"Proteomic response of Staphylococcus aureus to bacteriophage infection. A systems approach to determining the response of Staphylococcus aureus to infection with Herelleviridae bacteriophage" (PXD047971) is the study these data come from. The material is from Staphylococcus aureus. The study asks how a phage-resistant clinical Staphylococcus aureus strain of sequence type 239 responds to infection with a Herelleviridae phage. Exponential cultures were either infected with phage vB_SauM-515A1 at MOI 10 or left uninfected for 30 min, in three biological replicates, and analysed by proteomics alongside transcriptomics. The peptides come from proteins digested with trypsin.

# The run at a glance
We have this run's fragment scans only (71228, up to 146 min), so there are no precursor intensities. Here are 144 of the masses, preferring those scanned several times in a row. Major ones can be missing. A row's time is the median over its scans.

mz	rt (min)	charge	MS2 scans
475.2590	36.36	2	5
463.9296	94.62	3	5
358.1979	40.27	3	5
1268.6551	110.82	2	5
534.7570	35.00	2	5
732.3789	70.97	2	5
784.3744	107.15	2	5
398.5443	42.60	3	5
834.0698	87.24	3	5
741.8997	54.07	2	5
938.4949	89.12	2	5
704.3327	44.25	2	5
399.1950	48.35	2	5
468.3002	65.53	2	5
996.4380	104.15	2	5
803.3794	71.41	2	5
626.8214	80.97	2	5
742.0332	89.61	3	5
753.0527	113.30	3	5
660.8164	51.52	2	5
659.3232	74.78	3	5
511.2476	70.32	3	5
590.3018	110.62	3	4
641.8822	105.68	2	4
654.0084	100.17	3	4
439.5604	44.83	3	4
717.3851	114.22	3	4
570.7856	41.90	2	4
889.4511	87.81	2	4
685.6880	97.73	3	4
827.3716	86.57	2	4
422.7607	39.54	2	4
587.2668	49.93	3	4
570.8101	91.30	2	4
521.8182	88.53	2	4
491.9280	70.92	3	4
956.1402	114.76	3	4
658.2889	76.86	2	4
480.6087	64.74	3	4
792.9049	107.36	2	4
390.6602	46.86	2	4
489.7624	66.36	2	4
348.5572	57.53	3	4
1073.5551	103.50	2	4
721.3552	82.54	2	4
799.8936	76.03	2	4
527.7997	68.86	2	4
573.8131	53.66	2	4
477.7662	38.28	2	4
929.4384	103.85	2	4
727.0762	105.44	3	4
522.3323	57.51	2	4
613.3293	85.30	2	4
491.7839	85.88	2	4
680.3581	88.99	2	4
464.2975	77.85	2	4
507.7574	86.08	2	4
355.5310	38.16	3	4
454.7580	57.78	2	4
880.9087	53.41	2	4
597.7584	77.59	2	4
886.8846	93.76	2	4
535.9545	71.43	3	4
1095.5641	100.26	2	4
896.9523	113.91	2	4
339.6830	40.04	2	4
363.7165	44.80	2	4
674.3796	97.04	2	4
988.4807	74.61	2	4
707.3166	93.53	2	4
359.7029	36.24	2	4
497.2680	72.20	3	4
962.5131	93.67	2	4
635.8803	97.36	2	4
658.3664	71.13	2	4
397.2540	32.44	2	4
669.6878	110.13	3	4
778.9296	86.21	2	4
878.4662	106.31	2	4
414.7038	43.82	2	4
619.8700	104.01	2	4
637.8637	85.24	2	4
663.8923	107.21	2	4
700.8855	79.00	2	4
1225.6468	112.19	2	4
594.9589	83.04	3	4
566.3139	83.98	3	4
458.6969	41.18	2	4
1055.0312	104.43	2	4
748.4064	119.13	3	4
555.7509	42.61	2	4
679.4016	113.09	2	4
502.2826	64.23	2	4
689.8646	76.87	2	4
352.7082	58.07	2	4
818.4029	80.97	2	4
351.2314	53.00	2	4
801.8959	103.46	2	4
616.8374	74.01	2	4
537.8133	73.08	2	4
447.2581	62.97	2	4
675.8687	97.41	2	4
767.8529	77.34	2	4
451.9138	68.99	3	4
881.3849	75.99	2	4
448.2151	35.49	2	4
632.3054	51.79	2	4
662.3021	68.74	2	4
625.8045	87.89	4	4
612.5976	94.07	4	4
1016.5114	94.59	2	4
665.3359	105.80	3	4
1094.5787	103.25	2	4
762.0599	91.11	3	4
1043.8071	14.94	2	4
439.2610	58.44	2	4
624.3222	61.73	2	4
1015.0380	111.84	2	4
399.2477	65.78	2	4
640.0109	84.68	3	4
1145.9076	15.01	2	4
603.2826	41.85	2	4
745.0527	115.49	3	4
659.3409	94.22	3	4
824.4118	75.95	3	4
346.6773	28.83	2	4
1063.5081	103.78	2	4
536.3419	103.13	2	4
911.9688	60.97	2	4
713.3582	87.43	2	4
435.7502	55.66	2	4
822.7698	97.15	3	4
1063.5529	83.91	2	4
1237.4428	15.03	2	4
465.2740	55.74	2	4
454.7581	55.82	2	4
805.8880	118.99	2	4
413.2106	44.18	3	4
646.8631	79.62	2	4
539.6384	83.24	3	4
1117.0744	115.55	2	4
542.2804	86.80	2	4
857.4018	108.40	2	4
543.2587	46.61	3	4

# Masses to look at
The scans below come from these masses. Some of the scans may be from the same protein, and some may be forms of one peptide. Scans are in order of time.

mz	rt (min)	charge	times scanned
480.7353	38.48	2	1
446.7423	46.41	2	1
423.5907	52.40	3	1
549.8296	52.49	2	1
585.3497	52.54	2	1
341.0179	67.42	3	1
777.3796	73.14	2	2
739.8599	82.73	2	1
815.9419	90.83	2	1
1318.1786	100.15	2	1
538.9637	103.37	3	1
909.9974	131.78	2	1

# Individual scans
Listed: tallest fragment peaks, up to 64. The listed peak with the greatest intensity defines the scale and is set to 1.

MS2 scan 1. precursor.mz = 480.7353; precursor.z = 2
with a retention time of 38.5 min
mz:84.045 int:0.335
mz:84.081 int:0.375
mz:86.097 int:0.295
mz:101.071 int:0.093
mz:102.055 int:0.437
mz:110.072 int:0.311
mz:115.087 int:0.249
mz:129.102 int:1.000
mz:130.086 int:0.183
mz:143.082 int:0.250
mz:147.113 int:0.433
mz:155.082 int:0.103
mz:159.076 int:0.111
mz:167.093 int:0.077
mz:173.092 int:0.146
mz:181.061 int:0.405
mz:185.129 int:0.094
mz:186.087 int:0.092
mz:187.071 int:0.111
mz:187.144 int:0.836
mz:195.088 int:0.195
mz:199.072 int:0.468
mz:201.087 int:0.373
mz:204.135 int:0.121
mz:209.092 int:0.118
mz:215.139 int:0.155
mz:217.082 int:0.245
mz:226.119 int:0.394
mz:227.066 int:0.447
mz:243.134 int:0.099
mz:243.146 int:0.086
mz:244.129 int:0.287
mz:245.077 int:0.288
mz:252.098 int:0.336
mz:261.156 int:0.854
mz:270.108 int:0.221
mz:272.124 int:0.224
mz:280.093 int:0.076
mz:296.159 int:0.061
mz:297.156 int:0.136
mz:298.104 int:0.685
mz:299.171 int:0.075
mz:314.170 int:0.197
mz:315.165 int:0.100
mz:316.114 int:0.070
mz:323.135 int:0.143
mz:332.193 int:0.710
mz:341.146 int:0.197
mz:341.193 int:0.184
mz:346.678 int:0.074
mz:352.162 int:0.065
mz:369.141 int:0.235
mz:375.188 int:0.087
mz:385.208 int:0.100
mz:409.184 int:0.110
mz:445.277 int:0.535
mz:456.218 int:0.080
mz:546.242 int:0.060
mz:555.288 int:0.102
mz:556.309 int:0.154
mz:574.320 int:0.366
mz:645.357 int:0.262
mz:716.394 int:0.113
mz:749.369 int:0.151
Best candidate: EDAAELANK - 0.99
Peak annotations: y1-H2O at 129.10, y2 at 261.16, y3 at 332.19, b3-H2O at 298.10, y4 at 445.28, b2-H2O at 227.07, a1 at 102.06, y1 at 147.11, K-NH3 immonium at 84.08, int(AE) at 201.09, y5 at 574.32, E-H2O immonium at 84.05, L/I immonium at 86.10, b2 at 245.08, y2-NH3 at 244.13, y6 at 645.36, int(AA) at 143.08, int(AA-CO) at 115.09, a2 at 217.08, b4-H2O at 369.14, int(AAE) at 272.12, int(AEL) at 314.17, y1-NH3 at 130.09, int(EL-CO) at 215.14, y5-H2O at 556.31, int(AE-CO) at 173.09, y7 at 716.39, int(DA) at 187.07, int(DA-CO) at 159.08, y3-NH3 at 315.17, int(AAEL) at 385.21, int(EL) at 243.13, int(LA) at 185.13, int(AN) at 186.09, y2-H2O at 243.15, int(LAN) at 299.17, b3 at 316.11, int(AEL-H2O) at 296.16

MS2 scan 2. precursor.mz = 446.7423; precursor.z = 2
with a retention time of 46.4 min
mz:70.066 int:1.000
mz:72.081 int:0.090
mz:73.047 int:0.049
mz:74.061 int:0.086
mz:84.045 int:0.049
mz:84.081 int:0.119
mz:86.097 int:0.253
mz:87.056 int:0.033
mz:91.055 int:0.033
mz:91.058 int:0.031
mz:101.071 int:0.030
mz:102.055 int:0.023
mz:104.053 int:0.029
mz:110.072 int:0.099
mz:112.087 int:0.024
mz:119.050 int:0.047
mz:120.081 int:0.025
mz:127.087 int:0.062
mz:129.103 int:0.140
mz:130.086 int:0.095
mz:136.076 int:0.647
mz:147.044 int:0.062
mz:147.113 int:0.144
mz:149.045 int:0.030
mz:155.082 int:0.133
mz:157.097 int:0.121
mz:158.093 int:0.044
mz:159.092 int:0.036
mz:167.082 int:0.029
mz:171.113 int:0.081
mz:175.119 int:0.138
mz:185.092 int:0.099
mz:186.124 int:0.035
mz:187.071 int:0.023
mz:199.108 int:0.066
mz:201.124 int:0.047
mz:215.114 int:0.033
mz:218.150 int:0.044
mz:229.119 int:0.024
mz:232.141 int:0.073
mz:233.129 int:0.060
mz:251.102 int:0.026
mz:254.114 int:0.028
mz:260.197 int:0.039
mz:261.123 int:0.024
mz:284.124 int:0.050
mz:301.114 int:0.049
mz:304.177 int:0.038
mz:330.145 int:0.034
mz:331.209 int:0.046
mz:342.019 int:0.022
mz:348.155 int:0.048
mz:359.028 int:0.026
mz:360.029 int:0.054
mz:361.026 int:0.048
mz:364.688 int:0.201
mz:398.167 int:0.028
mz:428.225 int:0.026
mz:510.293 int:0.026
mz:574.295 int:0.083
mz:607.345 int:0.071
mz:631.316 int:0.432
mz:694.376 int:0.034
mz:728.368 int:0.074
Best candidate: TPSPSYLK - 0.99
Peak annotations: P immonium at 70.07, Y immonium at 136.08, L/I immonium at 86.10, y1 at 147.11, y1-H2O at 129.10, int(PS-CO) at 157.10, K-NH3 immonium at 84.08, int(PS) at 185.09, y1-NH3 at 130.09, a1 at 74.06, a2 at 171.11, b7-H2O at 728.37, y5 at 607.35, b2 at 199.11, int(PSY) at 348.16, y2 at 260.20, y5^2 at 304.18, int(PSY-H2O) at 330.15, y6 at 694.38, int(PS-H2O) at 167.08, y4 at 510.29, int(SY) at 251.10

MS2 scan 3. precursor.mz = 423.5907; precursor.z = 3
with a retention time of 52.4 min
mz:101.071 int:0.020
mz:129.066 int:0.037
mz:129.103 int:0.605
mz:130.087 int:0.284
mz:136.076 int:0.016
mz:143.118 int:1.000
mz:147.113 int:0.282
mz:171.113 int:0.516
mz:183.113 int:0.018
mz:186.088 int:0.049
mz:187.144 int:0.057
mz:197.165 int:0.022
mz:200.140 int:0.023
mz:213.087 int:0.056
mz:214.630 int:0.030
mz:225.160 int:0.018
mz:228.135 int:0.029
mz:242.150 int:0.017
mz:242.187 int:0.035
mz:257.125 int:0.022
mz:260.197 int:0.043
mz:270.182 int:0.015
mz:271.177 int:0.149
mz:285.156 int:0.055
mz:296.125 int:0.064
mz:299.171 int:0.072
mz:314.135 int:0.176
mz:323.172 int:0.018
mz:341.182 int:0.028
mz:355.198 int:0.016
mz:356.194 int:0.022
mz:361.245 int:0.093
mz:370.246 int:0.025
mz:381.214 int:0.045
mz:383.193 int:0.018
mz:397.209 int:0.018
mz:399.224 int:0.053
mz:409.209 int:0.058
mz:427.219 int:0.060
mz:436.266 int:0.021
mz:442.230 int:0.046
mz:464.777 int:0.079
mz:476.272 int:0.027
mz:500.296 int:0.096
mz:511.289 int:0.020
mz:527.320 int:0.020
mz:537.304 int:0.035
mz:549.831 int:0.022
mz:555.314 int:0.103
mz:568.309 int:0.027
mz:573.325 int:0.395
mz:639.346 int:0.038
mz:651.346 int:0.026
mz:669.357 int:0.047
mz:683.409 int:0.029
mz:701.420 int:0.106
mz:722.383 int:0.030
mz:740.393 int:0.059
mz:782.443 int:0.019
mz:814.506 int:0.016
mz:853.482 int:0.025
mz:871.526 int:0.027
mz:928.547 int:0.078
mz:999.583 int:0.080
Best candidate: VAVAGGIKPDTIK - 0.99
Peak annotations: a2 at 143.12, y1-H2O at 129.10, b2 at 171.11, y5 at 573.33, y1-NH3 at 130.09, y1 at 147.11, int(PDT) at 314.14, y6 at 701.42, y5-H2O at 555.31, y10^2 at 500.30, y3 at 361.25, y10 at 999.58, y9^2 at 464.78, y9 at 928.55, int(AVAG) at 299.17, int(PDT-H2O) at 296.13, int(PDTI) at 427.22, int(PD) at 213.09, int(VAGG) at 285.16, int(AGG) at 186.09, int(KPDT) at 442.23, y2 at 260.20, int(AG) at 129.07, a3 at 242.19, int(VAG) at 228.14, y6-H2O at 683.41, int(KPD) at 341.18, y4 at 476.27, y8 at 871.53, y11^2 at 549.83, y8^2 at 436.27, int(AG-CO) at 101.07, int(AVA) at 242.15, y7 at 814.51, b3 at 270.18

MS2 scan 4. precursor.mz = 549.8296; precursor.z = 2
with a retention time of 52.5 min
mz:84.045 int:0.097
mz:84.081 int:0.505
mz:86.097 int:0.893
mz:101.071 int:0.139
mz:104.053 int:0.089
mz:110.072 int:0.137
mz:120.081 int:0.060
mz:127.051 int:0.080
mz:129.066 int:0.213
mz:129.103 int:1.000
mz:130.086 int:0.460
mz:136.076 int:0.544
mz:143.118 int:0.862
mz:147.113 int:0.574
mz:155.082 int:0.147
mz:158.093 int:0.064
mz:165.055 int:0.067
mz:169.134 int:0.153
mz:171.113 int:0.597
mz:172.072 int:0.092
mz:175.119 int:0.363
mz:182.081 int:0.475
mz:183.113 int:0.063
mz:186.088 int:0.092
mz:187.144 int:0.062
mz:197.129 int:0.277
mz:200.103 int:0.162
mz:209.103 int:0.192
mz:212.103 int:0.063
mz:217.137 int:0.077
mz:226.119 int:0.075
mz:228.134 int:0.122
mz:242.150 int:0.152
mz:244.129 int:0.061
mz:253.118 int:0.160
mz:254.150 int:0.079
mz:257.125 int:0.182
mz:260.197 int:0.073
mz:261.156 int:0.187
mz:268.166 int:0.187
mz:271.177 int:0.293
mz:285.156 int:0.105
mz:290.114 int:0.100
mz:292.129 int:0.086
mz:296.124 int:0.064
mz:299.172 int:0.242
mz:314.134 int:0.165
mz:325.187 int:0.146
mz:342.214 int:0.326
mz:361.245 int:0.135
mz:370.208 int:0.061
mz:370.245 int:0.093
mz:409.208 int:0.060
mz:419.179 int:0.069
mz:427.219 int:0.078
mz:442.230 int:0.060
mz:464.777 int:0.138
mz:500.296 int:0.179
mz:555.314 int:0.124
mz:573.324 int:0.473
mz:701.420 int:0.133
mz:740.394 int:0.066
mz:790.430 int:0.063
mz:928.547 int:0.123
Against scan 3, this peptide measures about 170.11 Da lighter. Shared peaks include scan 3's y1, y2, y3, y5, y6, y9, y9^2 and y10^2.
Best candidate: VAGGIKPDTIK - 0.99
Peak annotations: y1-H2O at 129.10, L/I immonium at 86.10, a2 at 143.12, b2 at 171.11, y1 at 147.11, K-NH3 immonium at 84.08, y5 at 573.32, y1-NH3 at 130.09, int(AGGI) at 299.17, int(AG) at 129.07, y10^2 at 500.30, int(PDT) at 314.13, int(AG-CO) at 101.07, y9^2 at 464.78, y3 at 361.25, y6 at 701.42, y5-H2O at 555.31, y9 at 928.55, b3 at 228.13, b4 at 285.16, int(AGG) at 186.09, int(PDTI) at 427.22, y2 at 260.20, int(PDT-H2O) at 296.12, int(KPDT) at 442.23

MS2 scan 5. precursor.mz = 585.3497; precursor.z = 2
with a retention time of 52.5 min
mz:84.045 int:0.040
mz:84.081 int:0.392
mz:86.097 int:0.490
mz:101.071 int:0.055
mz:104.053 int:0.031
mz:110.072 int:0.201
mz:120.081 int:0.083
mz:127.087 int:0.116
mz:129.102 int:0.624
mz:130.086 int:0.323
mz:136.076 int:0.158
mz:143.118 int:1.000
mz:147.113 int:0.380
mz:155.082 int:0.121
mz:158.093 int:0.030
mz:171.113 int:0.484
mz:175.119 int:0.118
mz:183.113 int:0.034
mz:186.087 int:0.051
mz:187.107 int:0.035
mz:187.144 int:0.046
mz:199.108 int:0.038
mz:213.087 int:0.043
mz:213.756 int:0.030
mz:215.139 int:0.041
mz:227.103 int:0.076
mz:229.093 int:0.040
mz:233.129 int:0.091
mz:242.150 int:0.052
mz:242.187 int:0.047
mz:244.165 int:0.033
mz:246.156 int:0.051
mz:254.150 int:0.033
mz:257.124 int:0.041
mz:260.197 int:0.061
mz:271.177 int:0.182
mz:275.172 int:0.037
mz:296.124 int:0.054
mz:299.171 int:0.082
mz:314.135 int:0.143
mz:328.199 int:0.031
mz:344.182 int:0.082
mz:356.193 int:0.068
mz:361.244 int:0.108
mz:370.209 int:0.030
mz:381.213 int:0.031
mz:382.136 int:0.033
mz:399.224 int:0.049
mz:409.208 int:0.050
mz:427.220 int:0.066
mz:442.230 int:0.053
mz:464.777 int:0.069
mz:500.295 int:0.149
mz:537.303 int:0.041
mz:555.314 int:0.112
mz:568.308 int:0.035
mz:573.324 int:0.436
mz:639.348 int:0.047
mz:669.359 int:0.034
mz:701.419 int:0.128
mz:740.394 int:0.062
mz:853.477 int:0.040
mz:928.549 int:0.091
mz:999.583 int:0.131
Against scan 4, this peptide measures about 71.04 Da heavier. Shared peaks include that scan's y1, y2, y3, y5, y6, y9, y9^2 and y10^2. Moved by the same mass: that scan's b2 to 242.15 (b3 here), b3 to 299.17 (b4 here), b4 to 356.19 (b5 here).
Best candidate: AVAGGIKPDTIK - 0.99
Peak annotations: a2 at 143.12, y1-H2O at 129.10, L/I immonium at 86.10, b2 at 171.11, y5 at 573.32, K-NH3 immonium at 84.08, y1 at 147.11, y1-NH3 at 130.09, a4 at 271.18, y10^2 at 500.30, int(PDT) at 314.14, y10 at 999.58, y6 at 701.42, y5-H2O at 555.31, y3 at 361.24, y9 at 928.55, b4 at 299.17, y9^2 at 464.78, b5 at 356.19, int(PDTI) at 427.22, y2 at 260.20, int(PDT-H2O) at 296.12, int(KPDT) at 442.23, b3 at 242.15, int(AGG) at 186.09, y2-H2O at 242.19, int(TI-CO) at 187.14, int(PD) at 213.09, int(TI) at 215.14, a5 at 328.20

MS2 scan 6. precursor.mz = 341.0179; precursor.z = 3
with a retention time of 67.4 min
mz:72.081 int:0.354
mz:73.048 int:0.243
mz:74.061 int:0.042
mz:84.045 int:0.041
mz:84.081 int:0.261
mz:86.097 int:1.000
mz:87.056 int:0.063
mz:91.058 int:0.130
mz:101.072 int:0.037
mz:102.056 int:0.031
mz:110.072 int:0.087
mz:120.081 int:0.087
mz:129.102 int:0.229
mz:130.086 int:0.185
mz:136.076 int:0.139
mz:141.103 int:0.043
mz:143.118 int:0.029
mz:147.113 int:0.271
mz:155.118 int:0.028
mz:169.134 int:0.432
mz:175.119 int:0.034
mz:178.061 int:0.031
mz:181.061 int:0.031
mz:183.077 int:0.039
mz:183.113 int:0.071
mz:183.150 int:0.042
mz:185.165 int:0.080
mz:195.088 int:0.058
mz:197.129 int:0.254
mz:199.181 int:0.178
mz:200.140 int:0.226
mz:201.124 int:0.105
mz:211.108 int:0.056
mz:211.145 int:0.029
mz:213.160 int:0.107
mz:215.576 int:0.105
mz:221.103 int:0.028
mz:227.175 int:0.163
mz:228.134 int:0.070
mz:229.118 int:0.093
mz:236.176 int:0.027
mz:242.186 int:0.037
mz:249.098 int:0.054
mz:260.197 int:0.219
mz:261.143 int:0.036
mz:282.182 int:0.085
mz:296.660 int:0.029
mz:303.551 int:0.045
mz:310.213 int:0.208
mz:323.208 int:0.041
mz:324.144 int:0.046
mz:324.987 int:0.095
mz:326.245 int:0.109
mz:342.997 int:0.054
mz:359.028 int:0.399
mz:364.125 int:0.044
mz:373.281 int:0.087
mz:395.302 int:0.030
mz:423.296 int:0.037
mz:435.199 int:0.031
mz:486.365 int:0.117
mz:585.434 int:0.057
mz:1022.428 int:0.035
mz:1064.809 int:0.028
Best candidate: unknown

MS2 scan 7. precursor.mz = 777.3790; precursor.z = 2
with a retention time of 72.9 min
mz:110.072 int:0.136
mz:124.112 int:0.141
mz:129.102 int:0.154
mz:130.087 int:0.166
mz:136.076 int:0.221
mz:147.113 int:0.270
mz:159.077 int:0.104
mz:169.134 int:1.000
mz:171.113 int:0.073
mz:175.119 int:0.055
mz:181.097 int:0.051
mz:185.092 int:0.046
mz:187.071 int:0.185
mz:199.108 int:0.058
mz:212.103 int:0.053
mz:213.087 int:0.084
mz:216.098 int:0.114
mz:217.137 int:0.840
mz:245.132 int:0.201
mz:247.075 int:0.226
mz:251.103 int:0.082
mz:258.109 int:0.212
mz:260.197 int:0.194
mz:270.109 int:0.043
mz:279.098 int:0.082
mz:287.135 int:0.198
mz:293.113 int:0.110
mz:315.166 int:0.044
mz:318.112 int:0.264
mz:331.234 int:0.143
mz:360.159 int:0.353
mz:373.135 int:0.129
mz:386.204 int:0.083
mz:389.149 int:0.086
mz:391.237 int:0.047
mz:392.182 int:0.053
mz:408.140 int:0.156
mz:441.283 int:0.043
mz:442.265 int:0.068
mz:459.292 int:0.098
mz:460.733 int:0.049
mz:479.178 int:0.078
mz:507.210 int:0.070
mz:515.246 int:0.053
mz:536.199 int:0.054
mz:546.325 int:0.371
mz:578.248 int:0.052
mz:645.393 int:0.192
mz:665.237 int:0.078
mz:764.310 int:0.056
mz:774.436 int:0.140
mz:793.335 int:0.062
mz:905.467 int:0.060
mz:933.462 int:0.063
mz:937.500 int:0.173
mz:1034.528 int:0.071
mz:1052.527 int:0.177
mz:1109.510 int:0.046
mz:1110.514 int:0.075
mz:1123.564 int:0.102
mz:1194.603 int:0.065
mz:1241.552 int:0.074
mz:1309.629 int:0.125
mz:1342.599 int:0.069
Best candidate: IMDAADYEVSQAIK - 0.99
Peak annotations: a2 at 217.14, y5 at 546.33, b3 at 360.16, y1 at 147.11, int(MDA) at 318.11, int(MD) at 247.08, Y immonium at 136.08, int(DAA) at 258.11, b2 at 245.13, int(SQA) at 287.14, y2 at 260.20, y6 at 645.39, int(DA) at 187.07, y9 at 1052.53, y8 at 937.50, y1-NH3 at 130.09, int(DYE) at 408.14, y1-H2O at 129.10, y3 at 331.23, y7 at 774.44, int(DAAD) at 373.14, y12 at 1309.63, int(SQ) at 216.10, int(YE) at 293.11, int(DA-CO) at 159.08, y10 at 1123.56, y4 at 459.29, int(MDAA) at 389.15, int(VSQA) at 386.20, int(DY-CO) at 251.10, int(DY) at 279.10, int(ADYE) at 479.18, int(DYEV) at 507.21, y4-NH3 at 442.27, y11 at 1194.60, int(YEV) at 392.18, int(VSQ) at 315.17, y4-H2O at 441.28

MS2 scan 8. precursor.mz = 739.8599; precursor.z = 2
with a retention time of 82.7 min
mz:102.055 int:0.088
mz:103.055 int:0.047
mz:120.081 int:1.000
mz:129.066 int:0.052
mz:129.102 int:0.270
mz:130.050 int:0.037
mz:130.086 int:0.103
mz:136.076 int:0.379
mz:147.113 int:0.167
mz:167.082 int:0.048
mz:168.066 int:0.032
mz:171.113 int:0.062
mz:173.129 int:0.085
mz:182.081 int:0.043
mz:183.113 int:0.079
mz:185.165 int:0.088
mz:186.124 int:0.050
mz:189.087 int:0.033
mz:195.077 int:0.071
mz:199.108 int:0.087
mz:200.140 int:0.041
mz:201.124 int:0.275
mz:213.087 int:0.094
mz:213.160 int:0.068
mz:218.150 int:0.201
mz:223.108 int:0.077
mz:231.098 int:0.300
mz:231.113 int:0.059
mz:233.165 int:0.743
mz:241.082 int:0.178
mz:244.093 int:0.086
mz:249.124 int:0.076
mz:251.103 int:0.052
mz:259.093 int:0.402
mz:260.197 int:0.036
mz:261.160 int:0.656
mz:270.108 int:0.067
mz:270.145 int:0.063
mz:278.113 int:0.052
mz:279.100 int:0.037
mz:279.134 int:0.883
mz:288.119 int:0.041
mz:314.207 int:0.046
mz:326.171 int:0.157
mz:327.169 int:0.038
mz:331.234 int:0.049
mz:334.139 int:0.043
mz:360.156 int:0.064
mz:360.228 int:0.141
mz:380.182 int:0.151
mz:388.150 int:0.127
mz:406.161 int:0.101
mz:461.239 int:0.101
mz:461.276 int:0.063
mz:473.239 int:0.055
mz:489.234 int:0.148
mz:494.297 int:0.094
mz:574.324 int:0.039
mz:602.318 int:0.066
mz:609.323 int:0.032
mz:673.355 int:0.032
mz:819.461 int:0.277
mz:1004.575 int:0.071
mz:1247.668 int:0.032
Best candidate: no confident match

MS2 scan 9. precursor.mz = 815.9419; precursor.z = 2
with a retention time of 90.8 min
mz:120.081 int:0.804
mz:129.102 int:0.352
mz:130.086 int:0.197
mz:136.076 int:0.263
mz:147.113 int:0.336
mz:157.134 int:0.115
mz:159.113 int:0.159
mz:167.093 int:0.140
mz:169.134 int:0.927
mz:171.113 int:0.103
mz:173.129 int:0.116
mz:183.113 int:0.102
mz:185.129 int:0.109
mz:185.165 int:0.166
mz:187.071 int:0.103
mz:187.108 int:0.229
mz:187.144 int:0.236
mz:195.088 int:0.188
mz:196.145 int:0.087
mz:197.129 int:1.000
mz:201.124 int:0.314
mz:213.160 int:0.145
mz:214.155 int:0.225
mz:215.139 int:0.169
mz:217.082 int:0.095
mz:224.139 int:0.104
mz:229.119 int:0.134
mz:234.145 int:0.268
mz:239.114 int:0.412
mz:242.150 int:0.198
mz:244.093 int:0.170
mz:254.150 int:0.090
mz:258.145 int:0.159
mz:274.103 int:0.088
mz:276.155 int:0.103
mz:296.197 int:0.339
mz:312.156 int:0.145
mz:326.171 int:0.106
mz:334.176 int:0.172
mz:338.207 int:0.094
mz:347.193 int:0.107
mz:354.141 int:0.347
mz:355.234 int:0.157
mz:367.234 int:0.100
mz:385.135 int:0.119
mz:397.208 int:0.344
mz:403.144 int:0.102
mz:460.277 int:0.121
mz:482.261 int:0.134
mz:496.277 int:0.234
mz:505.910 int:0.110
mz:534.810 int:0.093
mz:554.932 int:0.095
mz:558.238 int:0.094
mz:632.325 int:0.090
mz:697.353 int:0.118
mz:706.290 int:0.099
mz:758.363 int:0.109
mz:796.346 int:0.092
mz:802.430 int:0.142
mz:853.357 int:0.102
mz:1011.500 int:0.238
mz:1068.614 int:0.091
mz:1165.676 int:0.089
Best candidate: QLLVDM[+15.9949]IAVQDLEK - 0.90
Peak annotations: y1-H2O at 129.10, y1 at 147.11, a2 at 214.16, b2 at 242.15, y1-NH3 at 130.09, y2-H2O at 258.15, b3 at 355.23, y7 at 802.43, b2-H2O at 224.14, y2 at 276.16, b3-NH3 at 338.21, y5 at 632.33

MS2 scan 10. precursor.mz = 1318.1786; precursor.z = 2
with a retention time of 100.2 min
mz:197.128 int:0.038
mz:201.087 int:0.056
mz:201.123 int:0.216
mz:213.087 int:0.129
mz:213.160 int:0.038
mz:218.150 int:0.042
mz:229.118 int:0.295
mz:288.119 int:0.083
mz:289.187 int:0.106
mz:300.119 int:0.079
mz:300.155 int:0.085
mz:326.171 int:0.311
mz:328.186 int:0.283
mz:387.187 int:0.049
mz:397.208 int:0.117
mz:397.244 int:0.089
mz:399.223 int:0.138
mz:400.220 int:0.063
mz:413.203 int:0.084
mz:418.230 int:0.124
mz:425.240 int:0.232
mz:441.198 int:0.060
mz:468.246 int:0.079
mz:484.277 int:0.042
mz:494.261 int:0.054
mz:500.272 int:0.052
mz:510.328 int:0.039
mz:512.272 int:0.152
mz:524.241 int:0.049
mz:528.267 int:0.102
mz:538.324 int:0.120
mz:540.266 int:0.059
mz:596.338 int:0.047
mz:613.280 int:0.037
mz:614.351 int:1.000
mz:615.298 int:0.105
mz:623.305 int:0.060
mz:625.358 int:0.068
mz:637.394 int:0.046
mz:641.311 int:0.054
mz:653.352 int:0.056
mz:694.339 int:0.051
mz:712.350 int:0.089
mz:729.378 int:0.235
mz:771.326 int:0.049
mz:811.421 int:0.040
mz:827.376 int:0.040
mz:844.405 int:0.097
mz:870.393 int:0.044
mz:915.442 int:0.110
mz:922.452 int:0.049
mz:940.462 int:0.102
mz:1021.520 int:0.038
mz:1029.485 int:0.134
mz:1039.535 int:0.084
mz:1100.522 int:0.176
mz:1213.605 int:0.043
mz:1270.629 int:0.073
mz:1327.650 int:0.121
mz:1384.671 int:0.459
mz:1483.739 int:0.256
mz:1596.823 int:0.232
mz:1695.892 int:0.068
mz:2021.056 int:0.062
Best candidate: DIVAESPDLVIVGGGIANADDPVEAAK - 0.99
Peak annotations: y6 at 614.35, y15 at 1384.67, int(PDL) at 326.17, b2 at 229.12, b3 at 328.19, y16 at 1483.74, y7 at 729.38, int(PDLV) at 425.24, y17 at 1596.82, a2 at 201.12, y11 at 1100.52, b4 at 399.22, y10 at 1029.49, int(PD) at 213.09, y4 at 418.23, y14 at 1327.65, int(PDLVI) at 538.32, int(PVEA) at 397.21, y9 at 915.44, y3 at 289.19, b6 at 615.30, b9 at 940.46, b5 at 528.27, y8 at 844.41, b7 at 712.35, int(VAE) at 300.16, int(SPDL) at 413.20, b10 at 1039.54, int(AES) at 288.12, int(SPD) at 300.12, int(PVEAA) at 468.25, y13 at 1270.63, y18 at 1695.89, y4-H2O at 400.22, y21 at 2021.06, int(DPVE) at 441.20, int(AE) at 201.09, y5-NH3 at 500.27, b7-H2O at 694.34, b9-H2O at 922.45, int(VAES) at 387.19, y6-H2O at 596.34, int(PDLVIV) at 637.39, y12 at 1213.61, y2 at 218.15, b8 at 827.38, int(PV) at 197.13, int(IV) at 213.16, b10-H2O at 1021.52

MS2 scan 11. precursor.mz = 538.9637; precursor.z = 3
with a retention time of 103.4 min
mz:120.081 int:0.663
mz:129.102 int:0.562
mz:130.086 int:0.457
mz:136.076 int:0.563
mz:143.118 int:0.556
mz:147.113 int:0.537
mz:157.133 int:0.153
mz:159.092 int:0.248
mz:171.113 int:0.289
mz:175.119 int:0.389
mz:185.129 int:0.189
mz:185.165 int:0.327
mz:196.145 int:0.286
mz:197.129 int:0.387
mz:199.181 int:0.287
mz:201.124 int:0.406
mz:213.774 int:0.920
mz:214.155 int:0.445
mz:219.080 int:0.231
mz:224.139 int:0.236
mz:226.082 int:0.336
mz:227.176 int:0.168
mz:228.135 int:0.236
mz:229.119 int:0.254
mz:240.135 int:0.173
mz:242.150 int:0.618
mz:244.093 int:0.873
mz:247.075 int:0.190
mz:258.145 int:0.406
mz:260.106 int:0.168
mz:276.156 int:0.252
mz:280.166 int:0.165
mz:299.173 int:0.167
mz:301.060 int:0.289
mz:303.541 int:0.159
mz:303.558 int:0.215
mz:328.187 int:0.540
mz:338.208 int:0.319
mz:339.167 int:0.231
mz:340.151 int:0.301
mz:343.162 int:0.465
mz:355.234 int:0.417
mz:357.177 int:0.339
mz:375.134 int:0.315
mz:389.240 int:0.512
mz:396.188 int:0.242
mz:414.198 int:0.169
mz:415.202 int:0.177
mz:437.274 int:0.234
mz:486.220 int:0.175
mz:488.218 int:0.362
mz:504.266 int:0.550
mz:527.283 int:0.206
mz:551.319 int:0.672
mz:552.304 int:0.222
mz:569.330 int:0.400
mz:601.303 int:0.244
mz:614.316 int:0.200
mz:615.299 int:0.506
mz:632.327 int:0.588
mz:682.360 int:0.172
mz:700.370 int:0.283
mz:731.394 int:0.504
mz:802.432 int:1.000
Against scan 9, this peptide measures about 16.00 Da lighter. Recurring here: scan 9's b2, b3, y1, y2, y5 and y7.
Best candidate: QLLVDMIAVQDLEK - 0.99
Peak annotations: y7 at 802.43, int(QD) at 244.09, b5-H2O at 551.32, b2 at 242.15, y5 at 632.33, y1-H2O at 129.10, int(AV-CO) at 143.12, y4 at 504.27, int(LVD) at 328.19, y1 at 147.11, y3 at 389.24, y5-NH3 at 615.30, y6 at 731.39, int(VQD) at 343.16, y1-NH3 at 130.09, a2 at 214.16, b3 at 355.23, int(DL-CO) at 201.12, y2-H2O at 258.15, b5 at 569.33, int(QDL) at 357.18, b3-NH3 at 338.21, int(AV) at 171.11, int(LL-CO) at 199.18, b6 at 700.37, int(DL) at 229.12, y2 at 276.16, b2-H2O at 224.14, int(VQ) at 228.14, b4-NH3 at 437.27, int(DM-CO) at 219.08, b5-NH3 at 552.30, y5-H2O at 614.32, int(DM) at 247.08, int(IA) at 185.13, int(QDLE) at 486.22, b6-H2O at 682.36, int(AVQD) at 414.20, int(LL) at 227.18, int(AVQ) at 299.17, int(IA-CO) at 157.13

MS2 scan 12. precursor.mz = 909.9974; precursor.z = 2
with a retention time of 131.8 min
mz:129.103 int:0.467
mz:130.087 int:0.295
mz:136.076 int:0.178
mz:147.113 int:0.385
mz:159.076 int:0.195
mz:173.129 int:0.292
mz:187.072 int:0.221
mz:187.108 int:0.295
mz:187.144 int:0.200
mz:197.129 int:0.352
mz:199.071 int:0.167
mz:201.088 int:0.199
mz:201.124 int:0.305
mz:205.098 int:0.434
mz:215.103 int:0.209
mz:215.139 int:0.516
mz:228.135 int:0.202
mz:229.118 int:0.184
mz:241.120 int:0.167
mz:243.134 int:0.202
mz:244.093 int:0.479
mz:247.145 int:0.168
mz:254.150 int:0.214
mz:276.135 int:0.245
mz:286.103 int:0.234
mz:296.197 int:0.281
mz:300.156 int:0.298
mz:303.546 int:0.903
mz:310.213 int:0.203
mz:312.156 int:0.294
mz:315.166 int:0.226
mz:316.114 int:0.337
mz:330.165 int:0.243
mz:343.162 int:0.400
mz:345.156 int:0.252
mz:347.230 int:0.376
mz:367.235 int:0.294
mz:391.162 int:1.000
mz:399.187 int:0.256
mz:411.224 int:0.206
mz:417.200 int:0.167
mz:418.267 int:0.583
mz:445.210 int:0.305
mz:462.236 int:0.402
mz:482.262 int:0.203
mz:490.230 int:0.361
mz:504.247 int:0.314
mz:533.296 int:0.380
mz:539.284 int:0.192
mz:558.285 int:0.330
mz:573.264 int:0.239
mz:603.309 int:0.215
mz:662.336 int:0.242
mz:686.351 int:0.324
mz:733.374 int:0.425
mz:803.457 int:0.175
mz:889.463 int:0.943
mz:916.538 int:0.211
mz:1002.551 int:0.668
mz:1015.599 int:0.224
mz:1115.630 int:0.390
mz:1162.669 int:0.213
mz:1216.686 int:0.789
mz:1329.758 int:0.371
Best candidate: FGADVITILGVAEDASIK - 0.99
Peak annotations: b4 at 391.16, y9 at 889.46, y12 at 1216.69, y10 at 1002.55, y4 at 418.27, int(IT) at 215.14, int(GAD) at 244.09, y1-H2O at 129.10, b2 at 205.10, y7 at 733.37, a5 at 462.24, int(GADV) at 343.16, y11 at 1115.63, y1 at 147.11, y5 at 533.30, y3 at 347.23, y13 at 1329.76, b5 at 490.23, int(IT-H2O) at 197.13, int(AED) at 316.11, b7-H2O at 686.35, int(SI) at 201.12, int(VAE) at 300.16, int(DV-CO) at 187.11, y1-NH3 at 130.09, int(SI-CO) at 173.13, b3 at 276.14, y6 at 662.34, int(AD) at 187.07, b6 at 603.31, int(DV) at 215.10, int(GVA) at 228.14, int(IT-CO) at 187.14, int(AE) at 201.09, int(AS) at 159.08

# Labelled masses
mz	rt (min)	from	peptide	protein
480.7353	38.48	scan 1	EDAAELANK	SAV0570
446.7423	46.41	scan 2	TPSPSYLK	Carboxylesterase (A0A380DLX9)
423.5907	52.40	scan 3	VAVAGGIKPDTIK	SAV0570
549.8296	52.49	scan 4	VAGGIKPDTIK	SAV0570
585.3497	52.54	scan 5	AVAGGIKPDTIK	SAV0570
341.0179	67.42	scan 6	not assigned	-
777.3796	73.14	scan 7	IMDAADYEVSQAIK	SAV0570
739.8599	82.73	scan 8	not assigned	-
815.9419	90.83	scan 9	QLLVDM[+15.9949]IAVQDLEK	SAV0570
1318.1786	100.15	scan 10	DIVAESPDLVIVGGGIANADDPVEAAK	SAV0570
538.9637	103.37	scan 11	QLLVDMIAVQDLEK	SAV0570
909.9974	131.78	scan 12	FGADVITILGVAEDASIK	SAV0570

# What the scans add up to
- Scans 1, 3, 4, 5, 7, 9, 10, 11 and 12: 8 peptides of 3-hexulose-6-phosphate synthase (SAV0570, Q99W39). These scans cover residues 13-21, 62-93, 105-118 and 162-201 of its 210 residues.